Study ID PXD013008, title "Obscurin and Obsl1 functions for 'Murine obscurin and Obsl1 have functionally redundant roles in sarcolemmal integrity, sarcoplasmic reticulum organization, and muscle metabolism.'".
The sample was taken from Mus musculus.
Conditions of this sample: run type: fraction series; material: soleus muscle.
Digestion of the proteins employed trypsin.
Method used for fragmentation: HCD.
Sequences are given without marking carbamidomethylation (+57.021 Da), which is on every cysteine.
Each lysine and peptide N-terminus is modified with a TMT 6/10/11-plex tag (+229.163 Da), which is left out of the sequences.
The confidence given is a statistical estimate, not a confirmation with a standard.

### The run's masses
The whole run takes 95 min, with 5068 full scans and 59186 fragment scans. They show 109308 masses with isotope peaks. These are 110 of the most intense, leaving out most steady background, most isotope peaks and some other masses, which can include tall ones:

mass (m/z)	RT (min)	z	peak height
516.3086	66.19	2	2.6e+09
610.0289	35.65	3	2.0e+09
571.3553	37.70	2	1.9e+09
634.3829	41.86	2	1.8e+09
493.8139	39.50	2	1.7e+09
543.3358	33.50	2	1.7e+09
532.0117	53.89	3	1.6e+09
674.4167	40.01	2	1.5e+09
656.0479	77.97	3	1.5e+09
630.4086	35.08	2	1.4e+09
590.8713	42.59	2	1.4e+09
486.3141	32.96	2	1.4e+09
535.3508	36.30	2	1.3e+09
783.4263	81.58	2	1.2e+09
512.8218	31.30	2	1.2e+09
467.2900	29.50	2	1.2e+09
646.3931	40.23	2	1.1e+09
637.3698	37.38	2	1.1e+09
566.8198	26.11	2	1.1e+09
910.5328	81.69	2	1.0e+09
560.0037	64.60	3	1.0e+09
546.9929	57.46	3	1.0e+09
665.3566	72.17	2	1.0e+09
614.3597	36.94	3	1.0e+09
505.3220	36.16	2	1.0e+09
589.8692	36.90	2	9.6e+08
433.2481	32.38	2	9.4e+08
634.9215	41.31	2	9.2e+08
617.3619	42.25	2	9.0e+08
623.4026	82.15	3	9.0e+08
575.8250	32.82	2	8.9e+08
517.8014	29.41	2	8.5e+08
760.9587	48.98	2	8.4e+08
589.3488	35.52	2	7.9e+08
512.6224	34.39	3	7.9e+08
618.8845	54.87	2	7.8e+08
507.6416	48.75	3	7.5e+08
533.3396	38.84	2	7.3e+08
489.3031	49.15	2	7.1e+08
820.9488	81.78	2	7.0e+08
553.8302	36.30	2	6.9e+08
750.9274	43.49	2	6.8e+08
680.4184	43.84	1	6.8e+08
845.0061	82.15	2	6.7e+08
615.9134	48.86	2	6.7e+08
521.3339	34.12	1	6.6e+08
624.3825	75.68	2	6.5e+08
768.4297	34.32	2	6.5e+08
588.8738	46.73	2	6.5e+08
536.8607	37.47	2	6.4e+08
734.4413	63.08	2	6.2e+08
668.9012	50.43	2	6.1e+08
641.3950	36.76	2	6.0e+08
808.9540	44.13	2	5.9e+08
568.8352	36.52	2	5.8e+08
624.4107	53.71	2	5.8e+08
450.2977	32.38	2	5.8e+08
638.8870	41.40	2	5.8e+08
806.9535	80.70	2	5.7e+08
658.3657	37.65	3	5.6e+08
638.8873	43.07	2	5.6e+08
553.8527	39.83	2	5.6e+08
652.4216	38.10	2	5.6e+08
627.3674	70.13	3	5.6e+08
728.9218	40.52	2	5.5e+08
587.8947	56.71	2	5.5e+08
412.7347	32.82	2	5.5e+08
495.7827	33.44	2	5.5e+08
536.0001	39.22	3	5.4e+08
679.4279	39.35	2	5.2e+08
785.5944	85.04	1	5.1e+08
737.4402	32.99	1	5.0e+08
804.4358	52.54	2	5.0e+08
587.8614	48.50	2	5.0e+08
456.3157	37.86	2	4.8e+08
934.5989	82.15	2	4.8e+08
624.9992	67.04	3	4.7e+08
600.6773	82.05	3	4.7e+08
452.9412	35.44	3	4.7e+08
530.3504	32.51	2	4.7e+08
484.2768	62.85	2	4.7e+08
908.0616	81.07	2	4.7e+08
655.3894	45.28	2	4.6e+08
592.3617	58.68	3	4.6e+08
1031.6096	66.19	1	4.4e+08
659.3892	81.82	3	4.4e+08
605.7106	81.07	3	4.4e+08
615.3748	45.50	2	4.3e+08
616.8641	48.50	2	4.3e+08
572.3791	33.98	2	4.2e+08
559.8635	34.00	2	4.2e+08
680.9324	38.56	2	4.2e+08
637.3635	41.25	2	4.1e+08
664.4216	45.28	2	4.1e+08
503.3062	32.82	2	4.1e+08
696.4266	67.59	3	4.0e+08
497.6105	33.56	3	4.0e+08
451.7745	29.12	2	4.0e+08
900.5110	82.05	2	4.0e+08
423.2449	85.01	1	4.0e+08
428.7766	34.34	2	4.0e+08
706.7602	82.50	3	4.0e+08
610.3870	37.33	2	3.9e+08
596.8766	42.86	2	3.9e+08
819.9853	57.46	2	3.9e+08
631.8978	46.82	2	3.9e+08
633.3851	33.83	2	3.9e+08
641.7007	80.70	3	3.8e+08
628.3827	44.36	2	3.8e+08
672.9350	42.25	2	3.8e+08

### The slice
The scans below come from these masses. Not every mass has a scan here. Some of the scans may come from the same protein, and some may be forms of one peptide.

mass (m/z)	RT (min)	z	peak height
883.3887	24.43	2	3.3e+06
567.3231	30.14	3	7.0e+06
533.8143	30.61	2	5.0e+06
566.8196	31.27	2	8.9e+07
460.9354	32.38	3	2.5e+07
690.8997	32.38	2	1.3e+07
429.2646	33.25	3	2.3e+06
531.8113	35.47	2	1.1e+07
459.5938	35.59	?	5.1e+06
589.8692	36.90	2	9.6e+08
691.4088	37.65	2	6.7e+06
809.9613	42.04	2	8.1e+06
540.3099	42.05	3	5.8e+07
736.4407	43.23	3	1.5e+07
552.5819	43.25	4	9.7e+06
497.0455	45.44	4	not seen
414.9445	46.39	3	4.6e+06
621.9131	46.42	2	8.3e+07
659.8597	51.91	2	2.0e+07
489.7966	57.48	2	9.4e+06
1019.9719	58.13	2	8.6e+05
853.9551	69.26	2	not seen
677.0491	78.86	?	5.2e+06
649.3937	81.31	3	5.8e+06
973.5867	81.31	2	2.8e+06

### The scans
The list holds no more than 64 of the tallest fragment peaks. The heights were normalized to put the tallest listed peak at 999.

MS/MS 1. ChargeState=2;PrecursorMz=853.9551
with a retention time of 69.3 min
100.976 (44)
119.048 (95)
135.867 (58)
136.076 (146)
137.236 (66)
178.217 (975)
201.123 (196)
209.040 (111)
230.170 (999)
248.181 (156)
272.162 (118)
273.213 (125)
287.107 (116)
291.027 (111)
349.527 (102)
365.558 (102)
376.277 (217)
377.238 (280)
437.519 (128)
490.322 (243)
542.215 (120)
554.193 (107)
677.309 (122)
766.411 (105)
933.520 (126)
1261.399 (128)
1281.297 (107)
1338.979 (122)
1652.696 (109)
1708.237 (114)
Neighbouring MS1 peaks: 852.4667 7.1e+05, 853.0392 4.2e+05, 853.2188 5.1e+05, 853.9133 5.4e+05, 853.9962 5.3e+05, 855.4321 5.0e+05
Assigned peaks: no assignments
Proposed peptide: not identified

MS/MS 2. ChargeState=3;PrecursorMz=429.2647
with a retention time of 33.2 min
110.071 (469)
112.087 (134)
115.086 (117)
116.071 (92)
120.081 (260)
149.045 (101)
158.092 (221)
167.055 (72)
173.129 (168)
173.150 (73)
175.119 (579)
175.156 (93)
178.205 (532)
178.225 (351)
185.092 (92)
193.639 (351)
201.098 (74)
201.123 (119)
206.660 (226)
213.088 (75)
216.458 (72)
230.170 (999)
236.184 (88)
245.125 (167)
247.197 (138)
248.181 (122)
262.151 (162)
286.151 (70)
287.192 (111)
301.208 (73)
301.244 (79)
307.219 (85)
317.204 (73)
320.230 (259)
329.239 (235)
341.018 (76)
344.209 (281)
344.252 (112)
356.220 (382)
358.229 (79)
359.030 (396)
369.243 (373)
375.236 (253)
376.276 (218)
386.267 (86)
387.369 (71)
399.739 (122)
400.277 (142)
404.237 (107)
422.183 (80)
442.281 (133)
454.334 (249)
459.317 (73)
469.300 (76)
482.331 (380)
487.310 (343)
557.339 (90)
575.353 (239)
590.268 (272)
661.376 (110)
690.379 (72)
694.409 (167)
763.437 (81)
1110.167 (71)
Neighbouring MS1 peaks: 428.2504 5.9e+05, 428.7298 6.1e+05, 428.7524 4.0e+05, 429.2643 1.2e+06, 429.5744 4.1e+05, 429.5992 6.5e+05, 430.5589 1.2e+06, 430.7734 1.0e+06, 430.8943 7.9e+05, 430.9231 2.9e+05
Assigned peaks: y1 = 175.119, y2 = 262.151, y3 = 375.236, y5 = 575.353, y6 = 690.379, b1 = 386.267, b1^2+ = 193.639, b4^2+ = 356.220, b5^2+ = 399.739, y1-NH3 = 158.092, y2-NH3 = 245.125, y5-H2O = 557.339, b2-NH3 = 482.331, b4-NH3 = 694.409, imm. R-NH3 = 112.087, whole tag = 230.170
Proposed peptide: RIPDSIISR (almost certain)
Protein: Gephyrin (Gphn, A0JNY3)

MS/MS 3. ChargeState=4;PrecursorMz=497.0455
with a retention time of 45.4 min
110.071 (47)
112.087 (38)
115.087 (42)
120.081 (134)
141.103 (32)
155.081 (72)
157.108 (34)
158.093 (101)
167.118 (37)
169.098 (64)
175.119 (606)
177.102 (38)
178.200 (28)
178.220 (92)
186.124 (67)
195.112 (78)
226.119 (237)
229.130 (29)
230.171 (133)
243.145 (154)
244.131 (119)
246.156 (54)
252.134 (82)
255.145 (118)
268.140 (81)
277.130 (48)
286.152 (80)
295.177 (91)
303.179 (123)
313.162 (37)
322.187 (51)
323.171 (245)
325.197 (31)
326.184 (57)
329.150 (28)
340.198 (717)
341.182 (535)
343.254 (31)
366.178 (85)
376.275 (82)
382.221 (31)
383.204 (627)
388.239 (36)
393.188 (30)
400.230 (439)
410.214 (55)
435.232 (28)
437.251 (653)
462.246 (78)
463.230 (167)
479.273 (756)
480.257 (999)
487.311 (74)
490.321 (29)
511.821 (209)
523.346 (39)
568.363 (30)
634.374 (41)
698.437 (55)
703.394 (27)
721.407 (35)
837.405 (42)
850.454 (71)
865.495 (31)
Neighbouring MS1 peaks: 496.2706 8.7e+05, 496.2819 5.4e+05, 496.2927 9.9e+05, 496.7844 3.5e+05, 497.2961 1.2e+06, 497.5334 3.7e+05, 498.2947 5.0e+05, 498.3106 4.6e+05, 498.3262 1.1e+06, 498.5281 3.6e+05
Assigned peaks: y1 = 376.275, y4 = 698.437, y7^2+ = 511.821, y8^2+ = 568.363, b2 = 388.239, b3 = 487.311, b4 = 634.374, b5 = 721.407, b6 = 850.454, b5-H2O = 703.394, imm. R-NH3 = 112.087, imm. F = 120.081, whole tag = 230.171
Proposed peptide: GTVFSELPARPPQK (highly likely)
Protein: Complement component C1q receptor (Cd93, O89103)

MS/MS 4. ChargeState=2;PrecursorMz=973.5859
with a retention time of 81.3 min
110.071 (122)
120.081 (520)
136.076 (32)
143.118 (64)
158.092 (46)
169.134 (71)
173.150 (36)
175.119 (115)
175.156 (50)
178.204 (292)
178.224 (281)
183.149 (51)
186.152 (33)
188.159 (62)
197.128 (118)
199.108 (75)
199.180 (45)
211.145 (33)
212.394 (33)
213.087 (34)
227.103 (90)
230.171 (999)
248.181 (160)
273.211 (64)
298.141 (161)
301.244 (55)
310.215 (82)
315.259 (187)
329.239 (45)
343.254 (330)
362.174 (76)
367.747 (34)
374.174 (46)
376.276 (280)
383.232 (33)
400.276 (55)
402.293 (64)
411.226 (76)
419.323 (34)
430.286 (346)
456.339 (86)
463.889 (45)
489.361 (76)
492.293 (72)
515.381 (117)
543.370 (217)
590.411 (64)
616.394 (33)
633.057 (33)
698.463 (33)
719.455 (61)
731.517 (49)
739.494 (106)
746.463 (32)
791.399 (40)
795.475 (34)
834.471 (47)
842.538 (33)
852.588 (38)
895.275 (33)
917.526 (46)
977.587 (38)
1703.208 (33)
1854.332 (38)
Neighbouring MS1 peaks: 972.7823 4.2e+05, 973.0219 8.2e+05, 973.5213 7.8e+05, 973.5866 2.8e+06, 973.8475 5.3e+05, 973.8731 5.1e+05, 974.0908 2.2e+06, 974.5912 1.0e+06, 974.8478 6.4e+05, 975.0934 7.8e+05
Assigned peaks: y1 = 376.276, y2 = 489.361, y3 = 590.411, y4 = 719.455, y5 = 834.471, b1 = 343.254, b2 = 430.286, b3 = 543.370, b5 = 739.494, b6 = 852.588, a1 = 315.259, a2 = 402.293, a3 = 515.381, LPV internal = 310.215, whole tag = 230.171
Proposed peptide: ISLPVILM[+15.9949]DETLK (almost certain)
Protein: Sarcoplasmic/endoplasmic reticulum calcium ATPase 2 (Atp2a2, O55143)

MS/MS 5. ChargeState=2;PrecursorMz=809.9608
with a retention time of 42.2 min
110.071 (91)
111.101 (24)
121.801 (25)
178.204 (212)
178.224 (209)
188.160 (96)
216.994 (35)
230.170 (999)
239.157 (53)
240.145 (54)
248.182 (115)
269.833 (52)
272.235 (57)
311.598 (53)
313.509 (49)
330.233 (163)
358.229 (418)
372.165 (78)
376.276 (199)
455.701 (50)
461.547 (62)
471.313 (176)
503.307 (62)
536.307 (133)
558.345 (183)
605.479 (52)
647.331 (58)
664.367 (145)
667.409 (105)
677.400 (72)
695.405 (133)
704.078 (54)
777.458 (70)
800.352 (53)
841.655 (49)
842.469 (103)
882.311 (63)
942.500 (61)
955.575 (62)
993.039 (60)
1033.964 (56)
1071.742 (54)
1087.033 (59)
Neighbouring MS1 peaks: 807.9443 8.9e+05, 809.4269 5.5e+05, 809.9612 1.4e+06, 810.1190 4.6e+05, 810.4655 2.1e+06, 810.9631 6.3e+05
Assigned peaks: y1 = 376.276, y2 = 536.307, y3 = 664.367, b1 = 358.229, b2 = 471.313, b3 = 558.345, b4 = 695.405, b5 = 842.469, b4-H2O = 677.400, a1 = 330.233, a4 = 667.409, SHF internal = 372.165, imm. H = 110.071, whole tag = 230.170
Proposed peptide: QLSHFLQCK (almost certain)
Protein: Sarcoplasmic/endoplasmic reticulum calcium ATPase 2 (Atp2a2, O55143)

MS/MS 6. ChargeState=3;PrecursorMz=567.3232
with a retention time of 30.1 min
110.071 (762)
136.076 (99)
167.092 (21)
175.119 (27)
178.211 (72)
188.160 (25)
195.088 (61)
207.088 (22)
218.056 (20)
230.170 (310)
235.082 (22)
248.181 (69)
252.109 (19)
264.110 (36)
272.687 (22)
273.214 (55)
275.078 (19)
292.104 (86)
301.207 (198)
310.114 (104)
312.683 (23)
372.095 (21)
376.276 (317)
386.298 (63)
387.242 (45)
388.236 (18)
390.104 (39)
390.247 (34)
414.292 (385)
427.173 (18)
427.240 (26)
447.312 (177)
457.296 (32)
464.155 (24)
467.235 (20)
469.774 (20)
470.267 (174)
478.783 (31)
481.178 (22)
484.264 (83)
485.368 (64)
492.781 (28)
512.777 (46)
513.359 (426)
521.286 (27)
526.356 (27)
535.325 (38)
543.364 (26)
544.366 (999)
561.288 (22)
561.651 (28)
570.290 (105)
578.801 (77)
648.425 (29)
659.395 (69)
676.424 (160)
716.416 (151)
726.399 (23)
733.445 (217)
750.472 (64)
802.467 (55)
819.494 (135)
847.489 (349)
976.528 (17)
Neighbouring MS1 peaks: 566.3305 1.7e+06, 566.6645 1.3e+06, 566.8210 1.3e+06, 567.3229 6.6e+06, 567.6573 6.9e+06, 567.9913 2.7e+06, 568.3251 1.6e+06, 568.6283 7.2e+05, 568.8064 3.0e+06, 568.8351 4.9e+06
Assigned peaks: y1 = 376.276, y2 = 447.312, y3 = 544.366, y3^2+ = 272.687, y4 = 659.395, y5 = 716.416, y6^2+ = 427.240, y7^2+ = 484.264, y8^2+ = 512.777, b1 = 301.207, b2 = 414.292, b3 = 513.359, b4 = 676.424, b5 = 733.445, b6 = 847.489, b7^2+ = 492.781, b8^2+ = 521.286, b9^2+ = 578.801, y3-H2O = 526.356, b9-NH3^2+ = 570.290, a1 = 273.214, a2 = 386.298, a3 = 485.368, a4 = 648.425, a6 = 819.494, p-NH3^3+ = 561.651, HG-CO internal = 167.092, HG internal = 195.088, NH internal = 252.109, HGD internal = 310.114, imm. H = 110.071, imm. Y = 136.076, whole tag = 230.170
Proposed peptide: ALVYGNHGDPAK (almost certain)
Protein: Enoyl-[acyl-carrier-protein] reductase, mitochondrial (Mecr, Q9DCS3)

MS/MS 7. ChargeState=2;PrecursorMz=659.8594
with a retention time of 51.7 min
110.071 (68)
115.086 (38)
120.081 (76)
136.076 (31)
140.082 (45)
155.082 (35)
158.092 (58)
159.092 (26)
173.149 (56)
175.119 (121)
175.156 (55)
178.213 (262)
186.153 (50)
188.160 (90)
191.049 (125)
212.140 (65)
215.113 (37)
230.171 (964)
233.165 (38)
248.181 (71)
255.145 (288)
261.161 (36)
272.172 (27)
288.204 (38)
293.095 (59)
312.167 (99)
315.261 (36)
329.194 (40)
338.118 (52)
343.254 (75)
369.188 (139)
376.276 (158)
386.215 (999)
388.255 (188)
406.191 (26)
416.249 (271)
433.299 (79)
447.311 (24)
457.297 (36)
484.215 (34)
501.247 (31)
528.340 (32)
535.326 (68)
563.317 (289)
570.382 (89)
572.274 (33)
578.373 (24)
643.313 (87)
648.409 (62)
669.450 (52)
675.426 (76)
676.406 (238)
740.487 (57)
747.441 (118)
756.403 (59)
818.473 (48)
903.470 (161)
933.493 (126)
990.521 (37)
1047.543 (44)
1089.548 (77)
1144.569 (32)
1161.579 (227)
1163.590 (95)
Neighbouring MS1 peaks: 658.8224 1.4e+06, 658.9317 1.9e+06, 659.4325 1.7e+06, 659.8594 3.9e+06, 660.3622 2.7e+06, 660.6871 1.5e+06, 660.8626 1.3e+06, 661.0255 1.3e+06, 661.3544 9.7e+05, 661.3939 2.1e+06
Assigned peaks: y1 = 175.119, y2 = 272.172, y3 = 329.194, y4 = 386.215, y5 = 501.247, y6 = 572.274, y7 = 643.313, y8 = 756.403, y9 = 903.470, b1 = 416.249, b2 = 563.317, b3 = 676.406, b4 = 747.441, b5 = 818.473, b6 = 933.493, b7 = 990.521, b8 = 1047.543, y1-NH3 = 158.092, y2-NH3 = 255.145, y3-NH3 = 312.167, y4-NH3 = 369.188, y5-NH3 = 484.215, a1 = 388.255, a2 = 535.326, a3 = 648.409, GP internal = 155.082, FI-CO internal = 233.165, FI internal = 261.161, imm. F = 120.081, imm. W = 159.092, whole tag = 230.171
Proposed peptide: WFIAADGGPR (almost certain)
Protein: Sarcoplasmic/endoplasmic reticulum calcium ATPase 2 (Atp2a2, O55143)

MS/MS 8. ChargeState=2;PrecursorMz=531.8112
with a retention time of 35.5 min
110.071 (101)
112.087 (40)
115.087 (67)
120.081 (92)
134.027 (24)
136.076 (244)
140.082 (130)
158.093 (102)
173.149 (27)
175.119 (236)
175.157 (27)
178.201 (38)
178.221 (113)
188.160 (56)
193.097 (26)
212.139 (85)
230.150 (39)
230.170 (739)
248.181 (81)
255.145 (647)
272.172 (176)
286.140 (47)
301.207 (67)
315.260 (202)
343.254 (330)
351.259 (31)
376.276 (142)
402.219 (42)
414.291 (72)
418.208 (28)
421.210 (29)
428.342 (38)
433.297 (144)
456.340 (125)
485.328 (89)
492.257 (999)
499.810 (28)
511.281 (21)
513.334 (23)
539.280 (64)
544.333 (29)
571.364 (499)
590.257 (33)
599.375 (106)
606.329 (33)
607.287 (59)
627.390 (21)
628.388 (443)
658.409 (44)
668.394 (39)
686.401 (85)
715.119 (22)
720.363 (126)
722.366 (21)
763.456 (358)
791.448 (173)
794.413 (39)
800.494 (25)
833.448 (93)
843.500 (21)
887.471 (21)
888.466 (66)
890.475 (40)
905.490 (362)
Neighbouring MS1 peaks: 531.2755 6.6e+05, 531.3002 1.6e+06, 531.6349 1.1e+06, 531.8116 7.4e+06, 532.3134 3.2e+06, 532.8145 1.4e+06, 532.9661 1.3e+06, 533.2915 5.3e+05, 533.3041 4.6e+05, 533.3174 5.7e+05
Assigned peaks: y1 = 175.119, y2 = 272.172, y4 = 492.257, y5 = 607.287, y6 = 720.363, b1 = 343.254, b2 = 456.340, b3 = 571.364, b4 = 628.388, b5 = 791.448, y1-NH3 = 158.093, y2-NH3 = 255.145, y3-NH3 = 418.208, y5-NH3 = 590.257, a1 = 315.260, a2 = 428.342, a5 = 763.456, LDG internal = 286.140, imm. R-NH3 = 112.087, imm. Y = 136.076, whole tag = 230.170
Proposed peptide: LLDGYPR (more likely than not)

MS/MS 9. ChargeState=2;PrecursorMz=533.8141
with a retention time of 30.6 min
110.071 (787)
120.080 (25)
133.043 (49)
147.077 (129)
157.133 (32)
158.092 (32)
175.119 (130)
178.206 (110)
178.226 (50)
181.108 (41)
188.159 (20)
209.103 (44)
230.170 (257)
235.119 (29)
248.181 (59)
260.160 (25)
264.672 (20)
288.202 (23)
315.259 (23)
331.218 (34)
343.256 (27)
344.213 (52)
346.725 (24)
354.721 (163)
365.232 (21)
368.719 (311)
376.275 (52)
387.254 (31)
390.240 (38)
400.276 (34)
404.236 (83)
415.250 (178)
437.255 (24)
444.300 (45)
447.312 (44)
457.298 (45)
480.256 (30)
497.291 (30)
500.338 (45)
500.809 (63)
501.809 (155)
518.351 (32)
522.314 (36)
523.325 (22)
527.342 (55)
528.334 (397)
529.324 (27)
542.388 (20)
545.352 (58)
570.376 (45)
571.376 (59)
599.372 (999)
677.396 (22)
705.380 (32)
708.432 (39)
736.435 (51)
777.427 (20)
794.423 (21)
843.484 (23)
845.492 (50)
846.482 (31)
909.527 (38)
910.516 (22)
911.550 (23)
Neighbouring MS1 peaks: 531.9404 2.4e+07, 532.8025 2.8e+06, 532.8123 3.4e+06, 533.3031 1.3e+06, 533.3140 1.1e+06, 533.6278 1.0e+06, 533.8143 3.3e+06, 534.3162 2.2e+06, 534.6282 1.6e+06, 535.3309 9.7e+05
Assigned peaks: y1 = 147.077, y2 = 260.160, b1 = 344.213, b2 = 415.250, b3 = 528.334, b4 = 599.372, b5 = 736.435, b5^2+ = 368.719, b6^2+ = 404.236, a2 = 387.254, a3 = 500.338, a4 = 571.376, a5 = 708.432, AH-CO internal = 181.108, AH internal = 209.103, imm. H = 110.071, whole tag = 230.170
Proposed peptide: NALAHALQ (almost certain)
Protein: Myosin-4 (Myh4, Q5SX39) (or a close relative)

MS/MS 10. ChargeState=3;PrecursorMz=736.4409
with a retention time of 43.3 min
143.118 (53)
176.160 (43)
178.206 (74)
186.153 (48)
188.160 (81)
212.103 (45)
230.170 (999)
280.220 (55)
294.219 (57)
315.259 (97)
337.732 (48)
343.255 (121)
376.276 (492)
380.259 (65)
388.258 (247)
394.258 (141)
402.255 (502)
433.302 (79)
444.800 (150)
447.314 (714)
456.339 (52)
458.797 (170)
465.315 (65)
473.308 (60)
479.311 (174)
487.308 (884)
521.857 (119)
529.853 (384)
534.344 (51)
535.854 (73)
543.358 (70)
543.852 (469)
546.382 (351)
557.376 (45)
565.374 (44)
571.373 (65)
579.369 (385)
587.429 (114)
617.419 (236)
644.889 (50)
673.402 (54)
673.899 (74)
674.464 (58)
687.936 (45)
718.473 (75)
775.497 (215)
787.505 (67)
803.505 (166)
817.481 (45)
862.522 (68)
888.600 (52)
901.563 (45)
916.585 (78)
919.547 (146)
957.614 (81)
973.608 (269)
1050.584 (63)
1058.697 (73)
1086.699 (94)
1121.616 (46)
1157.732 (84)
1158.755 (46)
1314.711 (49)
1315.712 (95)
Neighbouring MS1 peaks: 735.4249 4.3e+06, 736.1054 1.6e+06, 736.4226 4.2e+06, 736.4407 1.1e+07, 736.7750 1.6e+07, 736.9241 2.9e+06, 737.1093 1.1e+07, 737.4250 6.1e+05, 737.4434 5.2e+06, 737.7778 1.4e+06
Assigned peaks: y1 = 376.276, y2 = 447.314, y3 = 546.382, y4 = 617.419, y5 = 718.473, y6 = 775.497, y7 = 862.522, y8 = 919.547, y9 = 1050.584, y10 = 1121.616, b1 = 587.429, b1^2+ = 294.219, b2 = 674.464, b2^2+ = 337.732, b3 = 803.505, b3^2+ = 402.255, b4 = 916.585, b4^2+ = 458.797, b5 = 973.608, b5^2+ = 487.308, b6 = 1086.699, b6^2+ = 543.852, b7 = 1157.732, b7^2+ = 579.369, b8^2+ = 644.889, b9^2+ = 673.402, a4 = 888.600, a6 = 1058.697, whole tag = 230.170, b9^2+ iso1 = 673.899
Proposed peptide: KSEIGIAMGSGTAVAK (almost certain)
Protein: Sarcoplasmic/endoplasmic reticulum calcium ATPase 2 (Atp2a2, O55143)

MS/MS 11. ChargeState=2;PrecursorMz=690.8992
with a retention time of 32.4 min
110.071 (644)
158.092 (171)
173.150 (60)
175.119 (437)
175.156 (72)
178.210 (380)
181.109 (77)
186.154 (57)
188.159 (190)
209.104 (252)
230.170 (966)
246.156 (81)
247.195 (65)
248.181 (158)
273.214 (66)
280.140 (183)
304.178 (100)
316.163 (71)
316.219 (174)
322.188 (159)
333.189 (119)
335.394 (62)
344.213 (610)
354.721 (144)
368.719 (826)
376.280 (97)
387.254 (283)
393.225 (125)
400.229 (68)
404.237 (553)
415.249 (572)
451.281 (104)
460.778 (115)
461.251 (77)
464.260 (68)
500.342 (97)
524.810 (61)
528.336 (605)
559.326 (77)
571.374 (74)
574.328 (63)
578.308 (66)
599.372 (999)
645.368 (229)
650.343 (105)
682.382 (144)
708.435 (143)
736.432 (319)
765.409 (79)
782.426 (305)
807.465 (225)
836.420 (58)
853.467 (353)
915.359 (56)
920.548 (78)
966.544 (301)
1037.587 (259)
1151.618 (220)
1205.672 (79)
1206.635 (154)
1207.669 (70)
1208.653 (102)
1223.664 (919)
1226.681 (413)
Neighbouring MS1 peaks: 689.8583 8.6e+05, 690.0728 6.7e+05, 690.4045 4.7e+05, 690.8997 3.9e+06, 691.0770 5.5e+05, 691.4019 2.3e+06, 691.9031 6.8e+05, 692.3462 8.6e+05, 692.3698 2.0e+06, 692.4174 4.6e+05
Against scan 9, this peptide measures about 314.17 Da heavier. Shared peaks include scan 9's b1, b2, b3, b4, b5, b5^2+ and b6^2+. Shifted by that mass: that scan's y1 to 461.251 (y4 here), y2 to 574.328 (y5 here).
Assigned peaks: y1 = 175.119, y2 = 246.156, y3 = 333.189, y4 = 461.251, y5 = 574.328, y6 = 645.368, y7 = 782.426, y8 = 853.467, y9 = 966.544, y10 = 1037.587, b1 = 344.213, b2 = 415.249, b3 = 528.336, b4 = 599.372, b5 = 736.432, b5^2+ = 368.719, b6 = 807.465, b6^2+ = 404.237, b7 = 920.548, b7^2+ = 460.778, b8^2+ = 524.810, y1-NH3 = 158.092, y3-NH3 = 316.163, y7-NH3 = 765.409, b9-H2O^2+ = 559.326, a1 = 316.219, a2 = 387.254, a3 = 500.342, a4 = 571.374, a5 = 708.435, p-NH3^2+ = 682.382, AH-CO internal = 181.109, AH internal = 209.104, AHA internal = 280.140, LAH internal = 322.188, ALAH internal = 393.225, imm. H = 110.071, whole tag = 230.170
Proposed peptide: NALAHALQSAR (almost certain)
Protein: Myosin-4 (Myh4, Q5SX39) (or a close relative)

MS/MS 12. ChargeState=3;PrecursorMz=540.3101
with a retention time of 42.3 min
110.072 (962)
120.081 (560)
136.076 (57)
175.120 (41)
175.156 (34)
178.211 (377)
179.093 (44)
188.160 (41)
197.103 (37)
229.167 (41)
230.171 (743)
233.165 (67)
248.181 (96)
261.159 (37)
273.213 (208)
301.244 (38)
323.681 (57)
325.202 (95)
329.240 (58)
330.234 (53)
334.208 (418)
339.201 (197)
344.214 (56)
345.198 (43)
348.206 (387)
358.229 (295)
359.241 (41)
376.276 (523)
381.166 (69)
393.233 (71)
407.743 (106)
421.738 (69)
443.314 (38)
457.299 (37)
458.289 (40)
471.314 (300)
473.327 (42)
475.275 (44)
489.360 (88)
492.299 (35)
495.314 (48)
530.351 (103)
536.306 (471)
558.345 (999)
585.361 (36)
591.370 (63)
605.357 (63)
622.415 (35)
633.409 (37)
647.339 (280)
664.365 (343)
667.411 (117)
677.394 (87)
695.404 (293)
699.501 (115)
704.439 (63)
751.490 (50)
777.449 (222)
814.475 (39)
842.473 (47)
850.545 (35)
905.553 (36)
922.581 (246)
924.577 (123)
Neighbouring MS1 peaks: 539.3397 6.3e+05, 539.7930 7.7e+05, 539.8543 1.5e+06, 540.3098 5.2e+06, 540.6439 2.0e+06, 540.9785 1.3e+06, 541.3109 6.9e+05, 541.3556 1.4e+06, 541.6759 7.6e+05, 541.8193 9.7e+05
Same neutral mass as scan 5, in a different charge state and at about the same time. The peaks in common include that scan's b1, b2, b3, b4, b5, y1, y2 and y3.
Assigned peaks: y1 = 376.276, y2 = 536.306, y3 = 664.365, y4 = 777.449, b1 = 358.229, b2 = 471.314, b3 = 558.345, b4 = 695.404, b4^2+ = 348.206, b5 = 842.473, b5^2+ = 421.738, y3-NH3 = 647.339, b4-H2O = 677.394, b4-H2O^2+ = 339.201, a1 = 330.234, a2 = 443.314, a3 = 530.351, a4 = 667.411, a5 = 814.475, FL-CO internal = 233.165, FL internal = 261.159, imm. H = 110.072, imm. F = 120.081, whole tag = 230.171
Proposed peptide: QLSHFLQCK (almost certain)
Protein: Sarcoplasmic/endoplasmic reticulum calcium ATPase 2 (Atp2a2, O55143)

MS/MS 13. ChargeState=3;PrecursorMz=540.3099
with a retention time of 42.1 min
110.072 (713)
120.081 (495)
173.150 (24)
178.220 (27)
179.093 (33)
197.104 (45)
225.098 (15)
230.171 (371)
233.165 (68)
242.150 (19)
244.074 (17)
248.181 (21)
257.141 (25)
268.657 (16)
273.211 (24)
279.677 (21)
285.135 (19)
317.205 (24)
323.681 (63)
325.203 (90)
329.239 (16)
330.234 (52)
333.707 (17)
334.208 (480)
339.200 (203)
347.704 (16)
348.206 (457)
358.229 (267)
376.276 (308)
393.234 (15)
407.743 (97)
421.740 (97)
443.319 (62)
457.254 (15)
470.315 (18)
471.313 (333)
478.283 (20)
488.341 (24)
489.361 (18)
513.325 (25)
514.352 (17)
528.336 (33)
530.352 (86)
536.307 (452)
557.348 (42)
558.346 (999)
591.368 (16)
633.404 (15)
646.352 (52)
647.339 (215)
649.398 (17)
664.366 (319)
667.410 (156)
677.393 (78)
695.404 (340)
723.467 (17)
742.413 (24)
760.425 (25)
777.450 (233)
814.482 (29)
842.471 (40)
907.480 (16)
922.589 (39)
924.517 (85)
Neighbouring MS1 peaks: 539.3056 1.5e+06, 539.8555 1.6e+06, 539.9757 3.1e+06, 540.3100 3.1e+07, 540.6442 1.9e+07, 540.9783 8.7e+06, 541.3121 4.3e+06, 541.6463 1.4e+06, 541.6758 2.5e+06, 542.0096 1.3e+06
Same precursor as scan 12 and at about the same time. The peaks in common include that scan's b4, b4^2+, b5, b5^2+, y1, y2, y3 and y4.
Assigned peaks: y1 = 376.276, y2 = 536.307, y2^2+ = 268.657, y3 = 664.366, y4 = 777.450, y5 = 924.517, b1 = 358.229, b2 = 471.313, b3 = 558.346, b4 = 695.404, b4^2+ = 348.206, b5 = 842.471, b5^2+ = 421.740, b6^2+ = 478.283, y3-H2O = 646.352, y3-NH3 = 647.339, y4-NH3 = 760.425, b4-H2O = 677.393, b4-H2O^2+ = 339.200, a1 = 330.234, a2 = 443.319, a3 = 530.352, a4 = 667.410, a5 = 814.482, SH-CO internal = 197.104, SH internal = 225.098, LQ internal = 242.150, HF-CO internal = 257.141, HF internal = 285.135, imm. H = 110.072, imm. F = 120.081, whole tag = 230.171
Proposed peptide: QLSHFLQCK (almost certain)
Protein: Sarcoplasmic/endoplasmic reticulum calcium ATPase 2 (Atp2a2, O55143)

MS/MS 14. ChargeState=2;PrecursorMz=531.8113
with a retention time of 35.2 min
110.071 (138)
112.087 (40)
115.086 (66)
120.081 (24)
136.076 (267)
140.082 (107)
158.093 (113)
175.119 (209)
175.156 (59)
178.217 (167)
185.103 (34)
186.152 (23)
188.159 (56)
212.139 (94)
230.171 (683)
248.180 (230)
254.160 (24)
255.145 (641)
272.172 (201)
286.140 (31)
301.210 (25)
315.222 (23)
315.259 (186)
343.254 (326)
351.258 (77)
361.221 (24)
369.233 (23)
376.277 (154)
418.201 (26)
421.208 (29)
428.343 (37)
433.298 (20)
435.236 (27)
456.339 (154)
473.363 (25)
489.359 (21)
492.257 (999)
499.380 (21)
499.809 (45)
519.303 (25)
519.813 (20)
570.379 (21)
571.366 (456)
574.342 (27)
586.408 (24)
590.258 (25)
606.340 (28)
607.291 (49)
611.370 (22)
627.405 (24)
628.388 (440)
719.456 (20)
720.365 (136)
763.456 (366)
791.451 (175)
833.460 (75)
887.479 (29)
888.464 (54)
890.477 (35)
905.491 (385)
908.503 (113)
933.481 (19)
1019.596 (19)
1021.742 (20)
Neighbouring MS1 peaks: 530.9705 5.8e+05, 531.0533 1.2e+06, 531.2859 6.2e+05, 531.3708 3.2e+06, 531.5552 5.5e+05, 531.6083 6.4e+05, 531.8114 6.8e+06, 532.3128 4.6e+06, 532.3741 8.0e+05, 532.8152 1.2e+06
Assigned peaks: y1 = 175.119, y2 = 272.172, y3 = 435.236, y4 = 492.257, y6 = 720.365, b1 = 343.254, b2 = 456.339, b3 = 571.366, b4 = 628.388, b5 = 791.451, y1-NH3 = 158.093, y2-H2O = 254.160, y2-NH3 = 255.145, y5-NH3 = 590.258, a1 = 315.259, a2 = 428.343, a5 = 763.456, LDG internal = 286.140, imm. R-NH3 = 112.087, imm. Y = 136.076, whole tag = 230.171
Proposed peptide: LLDGYPR (more likely than not)

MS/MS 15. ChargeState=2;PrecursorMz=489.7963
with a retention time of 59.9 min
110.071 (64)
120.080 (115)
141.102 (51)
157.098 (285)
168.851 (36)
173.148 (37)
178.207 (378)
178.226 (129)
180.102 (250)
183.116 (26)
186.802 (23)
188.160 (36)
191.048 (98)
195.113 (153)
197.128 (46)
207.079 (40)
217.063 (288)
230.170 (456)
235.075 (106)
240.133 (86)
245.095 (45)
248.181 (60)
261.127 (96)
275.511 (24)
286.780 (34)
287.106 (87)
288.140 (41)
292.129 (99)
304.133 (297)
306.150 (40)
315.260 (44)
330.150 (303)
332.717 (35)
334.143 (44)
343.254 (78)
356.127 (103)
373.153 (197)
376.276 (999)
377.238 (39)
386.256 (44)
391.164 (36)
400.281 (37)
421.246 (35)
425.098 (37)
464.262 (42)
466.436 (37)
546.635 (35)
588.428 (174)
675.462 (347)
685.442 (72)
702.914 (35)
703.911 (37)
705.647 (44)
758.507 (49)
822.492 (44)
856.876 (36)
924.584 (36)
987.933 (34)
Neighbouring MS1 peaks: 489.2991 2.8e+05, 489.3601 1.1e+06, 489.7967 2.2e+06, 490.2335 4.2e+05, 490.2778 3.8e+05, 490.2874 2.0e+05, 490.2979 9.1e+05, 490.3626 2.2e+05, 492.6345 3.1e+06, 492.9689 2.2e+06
Assigned peaks: no assignments
Proposed peptide: no reliable match

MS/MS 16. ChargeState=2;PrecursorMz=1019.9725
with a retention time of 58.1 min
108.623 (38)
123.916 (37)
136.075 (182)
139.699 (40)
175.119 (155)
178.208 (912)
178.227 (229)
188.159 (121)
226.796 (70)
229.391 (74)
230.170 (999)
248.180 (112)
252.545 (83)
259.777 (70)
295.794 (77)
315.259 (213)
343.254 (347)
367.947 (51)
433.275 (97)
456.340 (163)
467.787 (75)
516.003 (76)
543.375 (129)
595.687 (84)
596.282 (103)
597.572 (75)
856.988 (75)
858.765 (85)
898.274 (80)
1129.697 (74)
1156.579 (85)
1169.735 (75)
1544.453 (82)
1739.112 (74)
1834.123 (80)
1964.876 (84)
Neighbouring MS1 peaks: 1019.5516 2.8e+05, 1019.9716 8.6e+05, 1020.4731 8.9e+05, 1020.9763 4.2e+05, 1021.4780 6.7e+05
Assigned peaks: no assignments
Proposed peptide: unassigned

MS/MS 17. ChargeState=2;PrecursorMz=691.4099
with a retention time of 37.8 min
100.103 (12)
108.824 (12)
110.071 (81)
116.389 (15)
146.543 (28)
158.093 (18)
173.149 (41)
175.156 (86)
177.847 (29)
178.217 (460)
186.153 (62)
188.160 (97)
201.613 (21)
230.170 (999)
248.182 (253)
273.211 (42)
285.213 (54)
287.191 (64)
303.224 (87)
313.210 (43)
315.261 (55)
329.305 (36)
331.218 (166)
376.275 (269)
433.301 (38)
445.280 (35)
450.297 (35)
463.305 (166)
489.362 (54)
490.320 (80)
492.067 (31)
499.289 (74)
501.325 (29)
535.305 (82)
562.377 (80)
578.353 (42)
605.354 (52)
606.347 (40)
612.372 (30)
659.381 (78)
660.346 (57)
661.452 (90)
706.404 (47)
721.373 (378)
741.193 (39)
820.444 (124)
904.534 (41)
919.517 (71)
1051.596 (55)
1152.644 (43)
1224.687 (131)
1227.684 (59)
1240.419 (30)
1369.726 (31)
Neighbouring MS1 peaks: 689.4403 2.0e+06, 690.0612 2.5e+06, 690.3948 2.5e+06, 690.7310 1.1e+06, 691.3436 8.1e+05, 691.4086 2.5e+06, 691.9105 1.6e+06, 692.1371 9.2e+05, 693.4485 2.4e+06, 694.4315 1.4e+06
Assigned peaks: y1 = 376.275, y2 = 463.305, y3 = 562.377, y4 = 661.452, y7 = 904.534, y8 = 1051.596, b1 = 331.218, b3 = 535.305, b4 = 606.347, b5 = 721.373, b6 = 820.444, b7 = 919.517, a1 = 303.224, a2 = 450.297, a4 = 578.353, whole tag = 230.170
Proposed peptide: TFGADVVSK (almost certain)
Protein: Serine/threonine-protein phosphatase PP1-beta catalytic subunit (Ppp1cb, P62141)

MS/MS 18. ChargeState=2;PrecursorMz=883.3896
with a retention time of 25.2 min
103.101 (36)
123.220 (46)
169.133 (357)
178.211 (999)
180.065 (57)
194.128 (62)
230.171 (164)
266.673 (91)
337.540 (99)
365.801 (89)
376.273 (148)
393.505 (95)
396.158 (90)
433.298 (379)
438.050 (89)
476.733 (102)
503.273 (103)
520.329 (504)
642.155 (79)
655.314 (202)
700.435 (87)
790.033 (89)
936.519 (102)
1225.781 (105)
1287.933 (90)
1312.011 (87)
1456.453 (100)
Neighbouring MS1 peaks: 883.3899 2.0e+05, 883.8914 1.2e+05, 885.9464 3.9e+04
Assigned peaks: no assignments
Proposed peptide: unknown

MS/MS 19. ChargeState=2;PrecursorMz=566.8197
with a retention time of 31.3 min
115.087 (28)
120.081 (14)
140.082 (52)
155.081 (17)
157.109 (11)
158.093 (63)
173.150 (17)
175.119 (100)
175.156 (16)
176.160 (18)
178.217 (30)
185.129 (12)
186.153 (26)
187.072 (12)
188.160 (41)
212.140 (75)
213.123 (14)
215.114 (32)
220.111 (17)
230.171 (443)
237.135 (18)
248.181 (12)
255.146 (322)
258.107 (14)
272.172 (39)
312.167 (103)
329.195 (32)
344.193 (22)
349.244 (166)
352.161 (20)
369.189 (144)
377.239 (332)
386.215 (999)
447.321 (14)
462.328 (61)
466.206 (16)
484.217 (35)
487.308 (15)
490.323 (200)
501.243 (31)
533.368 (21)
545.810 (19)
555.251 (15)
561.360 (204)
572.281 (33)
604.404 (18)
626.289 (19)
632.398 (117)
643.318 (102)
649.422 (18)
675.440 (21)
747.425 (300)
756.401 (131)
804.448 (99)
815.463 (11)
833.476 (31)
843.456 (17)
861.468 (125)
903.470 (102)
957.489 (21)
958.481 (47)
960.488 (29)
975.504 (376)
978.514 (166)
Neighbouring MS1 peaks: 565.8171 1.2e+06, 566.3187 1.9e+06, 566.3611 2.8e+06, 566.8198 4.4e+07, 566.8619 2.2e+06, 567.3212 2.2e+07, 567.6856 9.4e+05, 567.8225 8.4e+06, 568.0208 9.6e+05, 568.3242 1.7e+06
Against scan 7, the neutral mass is about 186.08 Da lighter. The peaks in common include that scan's y1, y2, y3, y4, y5, y6, y7 and y8. Shifted by that mass: scan 7's b2 to 377.239 (b1 here), b3 to 490.323 (b2 here), b4 to 561.360 (b3 here), b5 to 632.398 (b4 here), b6 to 747.425 (b5 here).
Assigned peaks: y1 = 175.119, y2 = 272.172, y3 = 329.195, y4 = 386.215, y5 = 501.243, y6 = 572.281, y7 = 643.318, y8 = 756.401, b1 = 377.239, b2 = 490.323, b3 = 561.360, b4 = 632.398, b5 = 747.425, b6 = 804.448, b7 = 861.468, y1-H2O = 157.109, y1-NH3 = 158.093, y2-NH3 = 255.146, y3-NH3 = 312.167, y4-NH3 = 369.189, y5-NH3 = 484.217, y6-NH3 = 555.251, y7-NH3 = 626.289, b7-H2O = 843.456, a1 = 349.244, a2 = 462.328, a3 = 533.368, a4 = 604.404, a7 = 833.476, GP internal = 155.081, IA internal = 185.129, AD internal = 187.072, AAD internal = 258.107, imm. F = 120.081, whole tag = 230.171
Proposed peptide: FIAADGGPR (almost certain)
Protein: Sarcoplasmic/endoplasmic reticulum calcium ATPase 2 (Atp2a2, O55143)

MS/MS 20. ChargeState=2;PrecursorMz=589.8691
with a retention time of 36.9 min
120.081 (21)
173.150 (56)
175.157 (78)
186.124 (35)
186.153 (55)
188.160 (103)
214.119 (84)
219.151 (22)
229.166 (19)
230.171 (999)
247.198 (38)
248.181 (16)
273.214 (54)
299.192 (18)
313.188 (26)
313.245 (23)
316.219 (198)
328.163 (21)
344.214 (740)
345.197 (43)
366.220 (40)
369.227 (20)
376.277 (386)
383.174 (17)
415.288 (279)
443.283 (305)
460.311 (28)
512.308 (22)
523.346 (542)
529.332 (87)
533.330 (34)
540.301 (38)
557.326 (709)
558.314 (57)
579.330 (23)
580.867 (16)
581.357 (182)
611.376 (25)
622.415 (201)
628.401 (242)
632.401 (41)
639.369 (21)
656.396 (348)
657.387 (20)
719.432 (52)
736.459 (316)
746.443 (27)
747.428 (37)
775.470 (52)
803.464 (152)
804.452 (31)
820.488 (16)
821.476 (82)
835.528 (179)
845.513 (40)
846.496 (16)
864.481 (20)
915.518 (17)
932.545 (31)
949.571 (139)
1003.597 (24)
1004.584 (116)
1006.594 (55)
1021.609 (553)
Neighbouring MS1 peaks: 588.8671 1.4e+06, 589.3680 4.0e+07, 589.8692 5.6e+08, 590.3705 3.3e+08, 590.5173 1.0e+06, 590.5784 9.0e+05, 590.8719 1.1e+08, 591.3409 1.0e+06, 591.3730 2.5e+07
Assigned peaks: y1 = 376.277, y2 = 523.346, y3 = 622.415, y6 = 835.528, b1 = 344.214, b4 = 557.326, b5 = 656.396, b6 = 803.464, b4-NH3 = 540.301, b5-NH3 = 639.369, a1 = 316.219, a4 = 529.332, a5 = 628.401, a6 = 775.470, p-H2O^2+ = 580.867, p-NH3^2+ = 581.357, GGV internal = 214.119, GGVV internal = 313.188, imm. F = 120.081, whole tag = 230.171
Proposed peptide: NGGVVFK (more likely than not)
Protein: Dual specificity mitogen-activated protein kinase kinase 1 (Map2k1, P31938), if the peptide is right

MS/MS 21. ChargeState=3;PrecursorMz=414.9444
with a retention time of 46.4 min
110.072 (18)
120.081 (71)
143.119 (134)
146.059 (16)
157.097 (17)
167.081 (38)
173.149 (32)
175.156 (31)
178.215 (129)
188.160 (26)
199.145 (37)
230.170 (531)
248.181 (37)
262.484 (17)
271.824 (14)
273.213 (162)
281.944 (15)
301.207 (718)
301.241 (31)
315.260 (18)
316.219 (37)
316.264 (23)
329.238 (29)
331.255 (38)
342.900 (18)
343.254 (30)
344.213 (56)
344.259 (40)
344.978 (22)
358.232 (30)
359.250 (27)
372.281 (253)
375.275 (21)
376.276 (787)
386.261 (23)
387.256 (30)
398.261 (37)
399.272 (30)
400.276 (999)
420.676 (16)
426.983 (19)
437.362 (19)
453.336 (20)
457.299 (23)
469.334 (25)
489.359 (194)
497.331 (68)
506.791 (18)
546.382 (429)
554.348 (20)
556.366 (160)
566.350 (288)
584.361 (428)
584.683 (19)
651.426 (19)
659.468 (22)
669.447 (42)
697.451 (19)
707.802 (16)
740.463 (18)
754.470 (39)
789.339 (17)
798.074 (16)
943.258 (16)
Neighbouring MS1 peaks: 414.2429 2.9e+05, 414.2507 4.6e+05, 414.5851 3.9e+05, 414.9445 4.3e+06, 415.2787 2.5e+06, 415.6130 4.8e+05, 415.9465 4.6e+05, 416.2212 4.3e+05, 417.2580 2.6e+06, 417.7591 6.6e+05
Assigned peaks: y1 = 376.276, y2 = 489.359, y3 = 546.382, y4 = 659.468, b2 = 400.276, b3 = 497.331, b4 = 584.361, b5 = 697.451, b6 = 754.470, y1-NH3 = 359.250, b4-H2O = 566.350, a2 = 372.281, a3 = 469.334, a4 = 556.366, a5 = 669.447, whole tag = 230.170
Proposed peptide: GIPSLGIK (almost certain)
Protein: UBX domain-containing protein 8 (Ubxn8, Q9QZ49)

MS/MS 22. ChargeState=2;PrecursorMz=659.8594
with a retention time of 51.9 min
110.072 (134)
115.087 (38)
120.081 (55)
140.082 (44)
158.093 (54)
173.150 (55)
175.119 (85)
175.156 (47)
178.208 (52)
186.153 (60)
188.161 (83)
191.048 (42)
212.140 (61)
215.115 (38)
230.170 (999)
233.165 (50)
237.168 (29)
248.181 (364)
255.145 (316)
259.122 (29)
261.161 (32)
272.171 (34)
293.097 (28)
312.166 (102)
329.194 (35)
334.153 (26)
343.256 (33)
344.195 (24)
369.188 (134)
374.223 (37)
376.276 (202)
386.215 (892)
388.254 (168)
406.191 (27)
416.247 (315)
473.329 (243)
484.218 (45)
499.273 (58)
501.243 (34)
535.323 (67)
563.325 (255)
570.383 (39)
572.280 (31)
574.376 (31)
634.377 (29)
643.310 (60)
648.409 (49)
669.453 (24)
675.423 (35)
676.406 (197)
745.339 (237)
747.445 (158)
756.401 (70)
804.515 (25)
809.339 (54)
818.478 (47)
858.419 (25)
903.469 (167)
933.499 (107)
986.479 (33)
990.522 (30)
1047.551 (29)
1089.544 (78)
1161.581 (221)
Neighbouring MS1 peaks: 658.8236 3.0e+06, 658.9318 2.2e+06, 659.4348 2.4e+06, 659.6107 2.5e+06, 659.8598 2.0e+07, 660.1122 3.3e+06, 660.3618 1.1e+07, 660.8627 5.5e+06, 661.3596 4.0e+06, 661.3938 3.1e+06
The same precursor as scan 7 and at about the same time. Shared peaks include scan 7's y2, y3, y4, y5, y6, y7, y8 and y9.
Assigned peaks: y1 = 175.119, y2 = 272.171, y3 = 329.194, y4 = 386.215, y5 = 501.243, y6 = 572.280, y7 = 643.310, y8 = 756.401, y9 = 903.469, b1 = 416.247, b2 = 563.325, b3 = 676.406, b4 = 747.445, b5 = 818.478, b6 = 933.499, b7 = 990.522, b8 = 1047.551, y1-NH3 = 158.093, y2-NH3 = 255.145, y3-NH3 = 312.166, y4-NH3 = 369.188, y5-NH3 = 484.218, a1 = 388.254, a2 = 535.323, a3 = 648.409, FI-CO internal = 233.165, FI internal = 261.161, imm. F = 120.081, whole tag = 230.170
Proposed peptide: WFIAADGGPR (almost certain)
Protein: Sarcoplasmic/endoplasmic reticulum calcium ATPase 2 (Atp2a2, O55143)

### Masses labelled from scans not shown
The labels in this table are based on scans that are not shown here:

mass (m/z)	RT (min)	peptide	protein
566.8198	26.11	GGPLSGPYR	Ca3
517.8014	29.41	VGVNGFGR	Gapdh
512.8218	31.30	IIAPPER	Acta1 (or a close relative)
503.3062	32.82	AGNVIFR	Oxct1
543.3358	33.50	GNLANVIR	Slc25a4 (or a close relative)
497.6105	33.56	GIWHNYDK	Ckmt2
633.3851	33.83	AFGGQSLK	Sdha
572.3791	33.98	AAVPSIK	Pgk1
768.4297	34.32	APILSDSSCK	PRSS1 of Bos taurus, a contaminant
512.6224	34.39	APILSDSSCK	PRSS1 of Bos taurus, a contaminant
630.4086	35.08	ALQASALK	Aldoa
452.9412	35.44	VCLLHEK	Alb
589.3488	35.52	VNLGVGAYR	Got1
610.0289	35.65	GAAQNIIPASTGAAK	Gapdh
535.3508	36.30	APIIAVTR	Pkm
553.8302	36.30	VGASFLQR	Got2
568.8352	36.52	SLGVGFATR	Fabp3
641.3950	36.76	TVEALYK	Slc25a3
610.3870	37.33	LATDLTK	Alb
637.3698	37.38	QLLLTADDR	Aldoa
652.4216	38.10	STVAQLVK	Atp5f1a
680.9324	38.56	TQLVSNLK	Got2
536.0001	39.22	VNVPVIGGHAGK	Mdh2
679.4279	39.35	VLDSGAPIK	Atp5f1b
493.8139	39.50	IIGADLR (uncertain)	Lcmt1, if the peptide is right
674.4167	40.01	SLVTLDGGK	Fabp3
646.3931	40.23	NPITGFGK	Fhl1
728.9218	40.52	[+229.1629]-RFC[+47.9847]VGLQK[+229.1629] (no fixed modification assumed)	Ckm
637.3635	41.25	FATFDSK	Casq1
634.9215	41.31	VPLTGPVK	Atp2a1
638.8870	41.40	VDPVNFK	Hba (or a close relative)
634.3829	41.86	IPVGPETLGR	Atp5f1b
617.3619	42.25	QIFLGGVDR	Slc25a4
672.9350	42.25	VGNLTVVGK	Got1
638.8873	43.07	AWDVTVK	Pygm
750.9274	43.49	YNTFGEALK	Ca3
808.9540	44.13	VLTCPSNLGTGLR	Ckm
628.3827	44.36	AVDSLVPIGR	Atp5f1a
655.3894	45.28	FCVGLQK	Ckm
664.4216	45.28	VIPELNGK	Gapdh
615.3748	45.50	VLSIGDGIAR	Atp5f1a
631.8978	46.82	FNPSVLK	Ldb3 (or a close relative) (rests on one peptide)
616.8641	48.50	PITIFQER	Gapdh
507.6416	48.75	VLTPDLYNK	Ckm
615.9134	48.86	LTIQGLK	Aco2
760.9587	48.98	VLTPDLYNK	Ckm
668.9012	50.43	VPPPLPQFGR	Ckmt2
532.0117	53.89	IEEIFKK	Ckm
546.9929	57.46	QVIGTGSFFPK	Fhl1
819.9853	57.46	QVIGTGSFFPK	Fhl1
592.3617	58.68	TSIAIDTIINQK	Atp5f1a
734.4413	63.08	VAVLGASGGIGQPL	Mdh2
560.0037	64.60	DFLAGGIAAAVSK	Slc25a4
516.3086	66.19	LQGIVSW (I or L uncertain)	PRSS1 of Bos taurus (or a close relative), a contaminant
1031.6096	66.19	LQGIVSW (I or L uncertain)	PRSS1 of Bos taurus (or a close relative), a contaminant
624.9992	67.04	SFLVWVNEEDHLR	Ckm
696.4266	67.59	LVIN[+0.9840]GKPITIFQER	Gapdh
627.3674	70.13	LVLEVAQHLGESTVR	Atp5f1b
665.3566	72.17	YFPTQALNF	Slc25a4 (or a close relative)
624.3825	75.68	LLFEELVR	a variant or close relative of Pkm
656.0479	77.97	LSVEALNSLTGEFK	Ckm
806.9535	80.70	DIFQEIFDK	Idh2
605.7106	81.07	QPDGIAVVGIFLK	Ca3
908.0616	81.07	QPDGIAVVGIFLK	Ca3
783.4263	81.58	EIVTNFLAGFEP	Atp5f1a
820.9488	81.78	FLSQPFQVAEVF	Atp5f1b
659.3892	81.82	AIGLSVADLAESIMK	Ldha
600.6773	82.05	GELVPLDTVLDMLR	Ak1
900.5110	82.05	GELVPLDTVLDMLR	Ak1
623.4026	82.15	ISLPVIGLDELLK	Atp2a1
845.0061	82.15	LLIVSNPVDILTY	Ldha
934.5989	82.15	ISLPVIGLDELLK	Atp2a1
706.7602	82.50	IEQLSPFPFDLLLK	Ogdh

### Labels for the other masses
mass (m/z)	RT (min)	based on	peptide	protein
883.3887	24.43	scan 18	unknown	-
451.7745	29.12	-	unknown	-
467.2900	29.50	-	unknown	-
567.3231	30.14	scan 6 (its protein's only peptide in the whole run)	ALVYGNHGDPAK	Mecr (rests on one peptide)
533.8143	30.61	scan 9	NALAHALQ	Myh4 (or a close relative)
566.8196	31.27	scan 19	FIAADGGPR	Atp2a2
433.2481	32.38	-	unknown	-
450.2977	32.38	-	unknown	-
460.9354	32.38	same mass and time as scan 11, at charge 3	NALAHALQSAR	Myh4 (or a close relative)
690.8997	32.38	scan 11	NALAHALQSAR	Myh4 (or a close relative)
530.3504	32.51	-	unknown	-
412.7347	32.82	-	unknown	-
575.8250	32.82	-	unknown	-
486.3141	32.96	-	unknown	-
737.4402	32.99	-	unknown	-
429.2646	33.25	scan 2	RIPDSIISR	Gphn
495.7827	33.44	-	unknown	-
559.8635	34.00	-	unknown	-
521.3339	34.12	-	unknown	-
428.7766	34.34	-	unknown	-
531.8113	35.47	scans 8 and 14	LLDGYPR (uncertain)	-
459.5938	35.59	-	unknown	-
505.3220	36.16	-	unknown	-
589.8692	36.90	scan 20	NGGVVFK (uncertain)	Map2k1, if the peptide is right
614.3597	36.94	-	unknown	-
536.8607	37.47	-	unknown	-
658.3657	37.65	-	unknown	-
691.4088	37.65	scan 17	TFGADVVSK	Ppp1cb
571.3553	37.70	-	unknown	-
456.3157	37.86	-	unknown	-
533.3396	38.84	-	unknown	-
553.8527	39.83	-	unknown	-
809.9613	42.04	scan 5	QLSHFLQCK	Atp2a2
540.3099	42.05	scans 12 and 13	QLSHFLQCK	Atp2a2
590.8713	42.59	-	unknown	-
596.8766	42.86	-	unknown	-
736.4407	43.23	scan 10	KSEIGIAMGSGTAVAK	Atp2a2
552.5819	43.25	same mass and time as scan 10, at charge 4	KSEIGIAMGSGTAVAK	Atp2a2
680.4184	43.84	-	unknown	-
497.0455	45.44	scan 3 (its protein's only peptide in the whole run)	GTVFSELPARPPQK	Cd93 (rests on one peptide)
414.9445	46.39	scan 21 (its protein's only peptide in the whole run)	GIPSLGIK	Ubxn8 (rests on one peptide)
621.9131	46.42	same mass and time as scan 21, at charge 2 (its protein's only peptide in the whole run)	GIPSLGIK	Ubxn8 (rests on one peptide)
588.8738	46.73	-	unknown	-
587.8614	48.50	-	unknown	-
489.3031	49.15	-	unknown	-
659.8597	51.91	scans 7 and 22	WFIAADGGPR	Atp2a2
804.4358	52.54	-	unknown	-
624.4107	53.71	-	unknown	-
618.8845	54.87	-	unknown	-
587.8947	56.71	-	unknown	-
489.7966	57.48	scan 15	unknown	-
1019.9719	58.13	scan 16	unknown	-
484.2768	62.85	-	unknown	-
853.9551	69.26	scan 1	unknown	-
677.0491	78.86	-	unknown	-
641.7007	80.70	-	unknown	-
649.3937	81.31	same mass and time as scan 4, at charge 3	ISLPVILM[+15.9949]DETLK	Atp2a2
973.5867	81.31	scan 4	ISLPVILM[+15.9949]DETLK	Atp2a2
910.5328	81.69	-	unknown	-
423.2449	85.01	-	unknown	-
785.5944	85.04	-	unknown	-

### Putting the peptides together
- Scans 4, 5, 7, 10, 12, 13, 19 and 22: 5 peptides of Sarcoplasmic/endoplasmic reticulum calcium ATPase 2 (Atp2a2, O55143). These scans cover residues 712-727, 854-863, 868-876 and 972-984 of its 1044 residues.
- Scans 9 and 11: 2 peptides of Myosin-4 (Myh4, Q5SX39). These scans cover residues 1331-1341 of its 1939 residues. Each could also come from a close relative.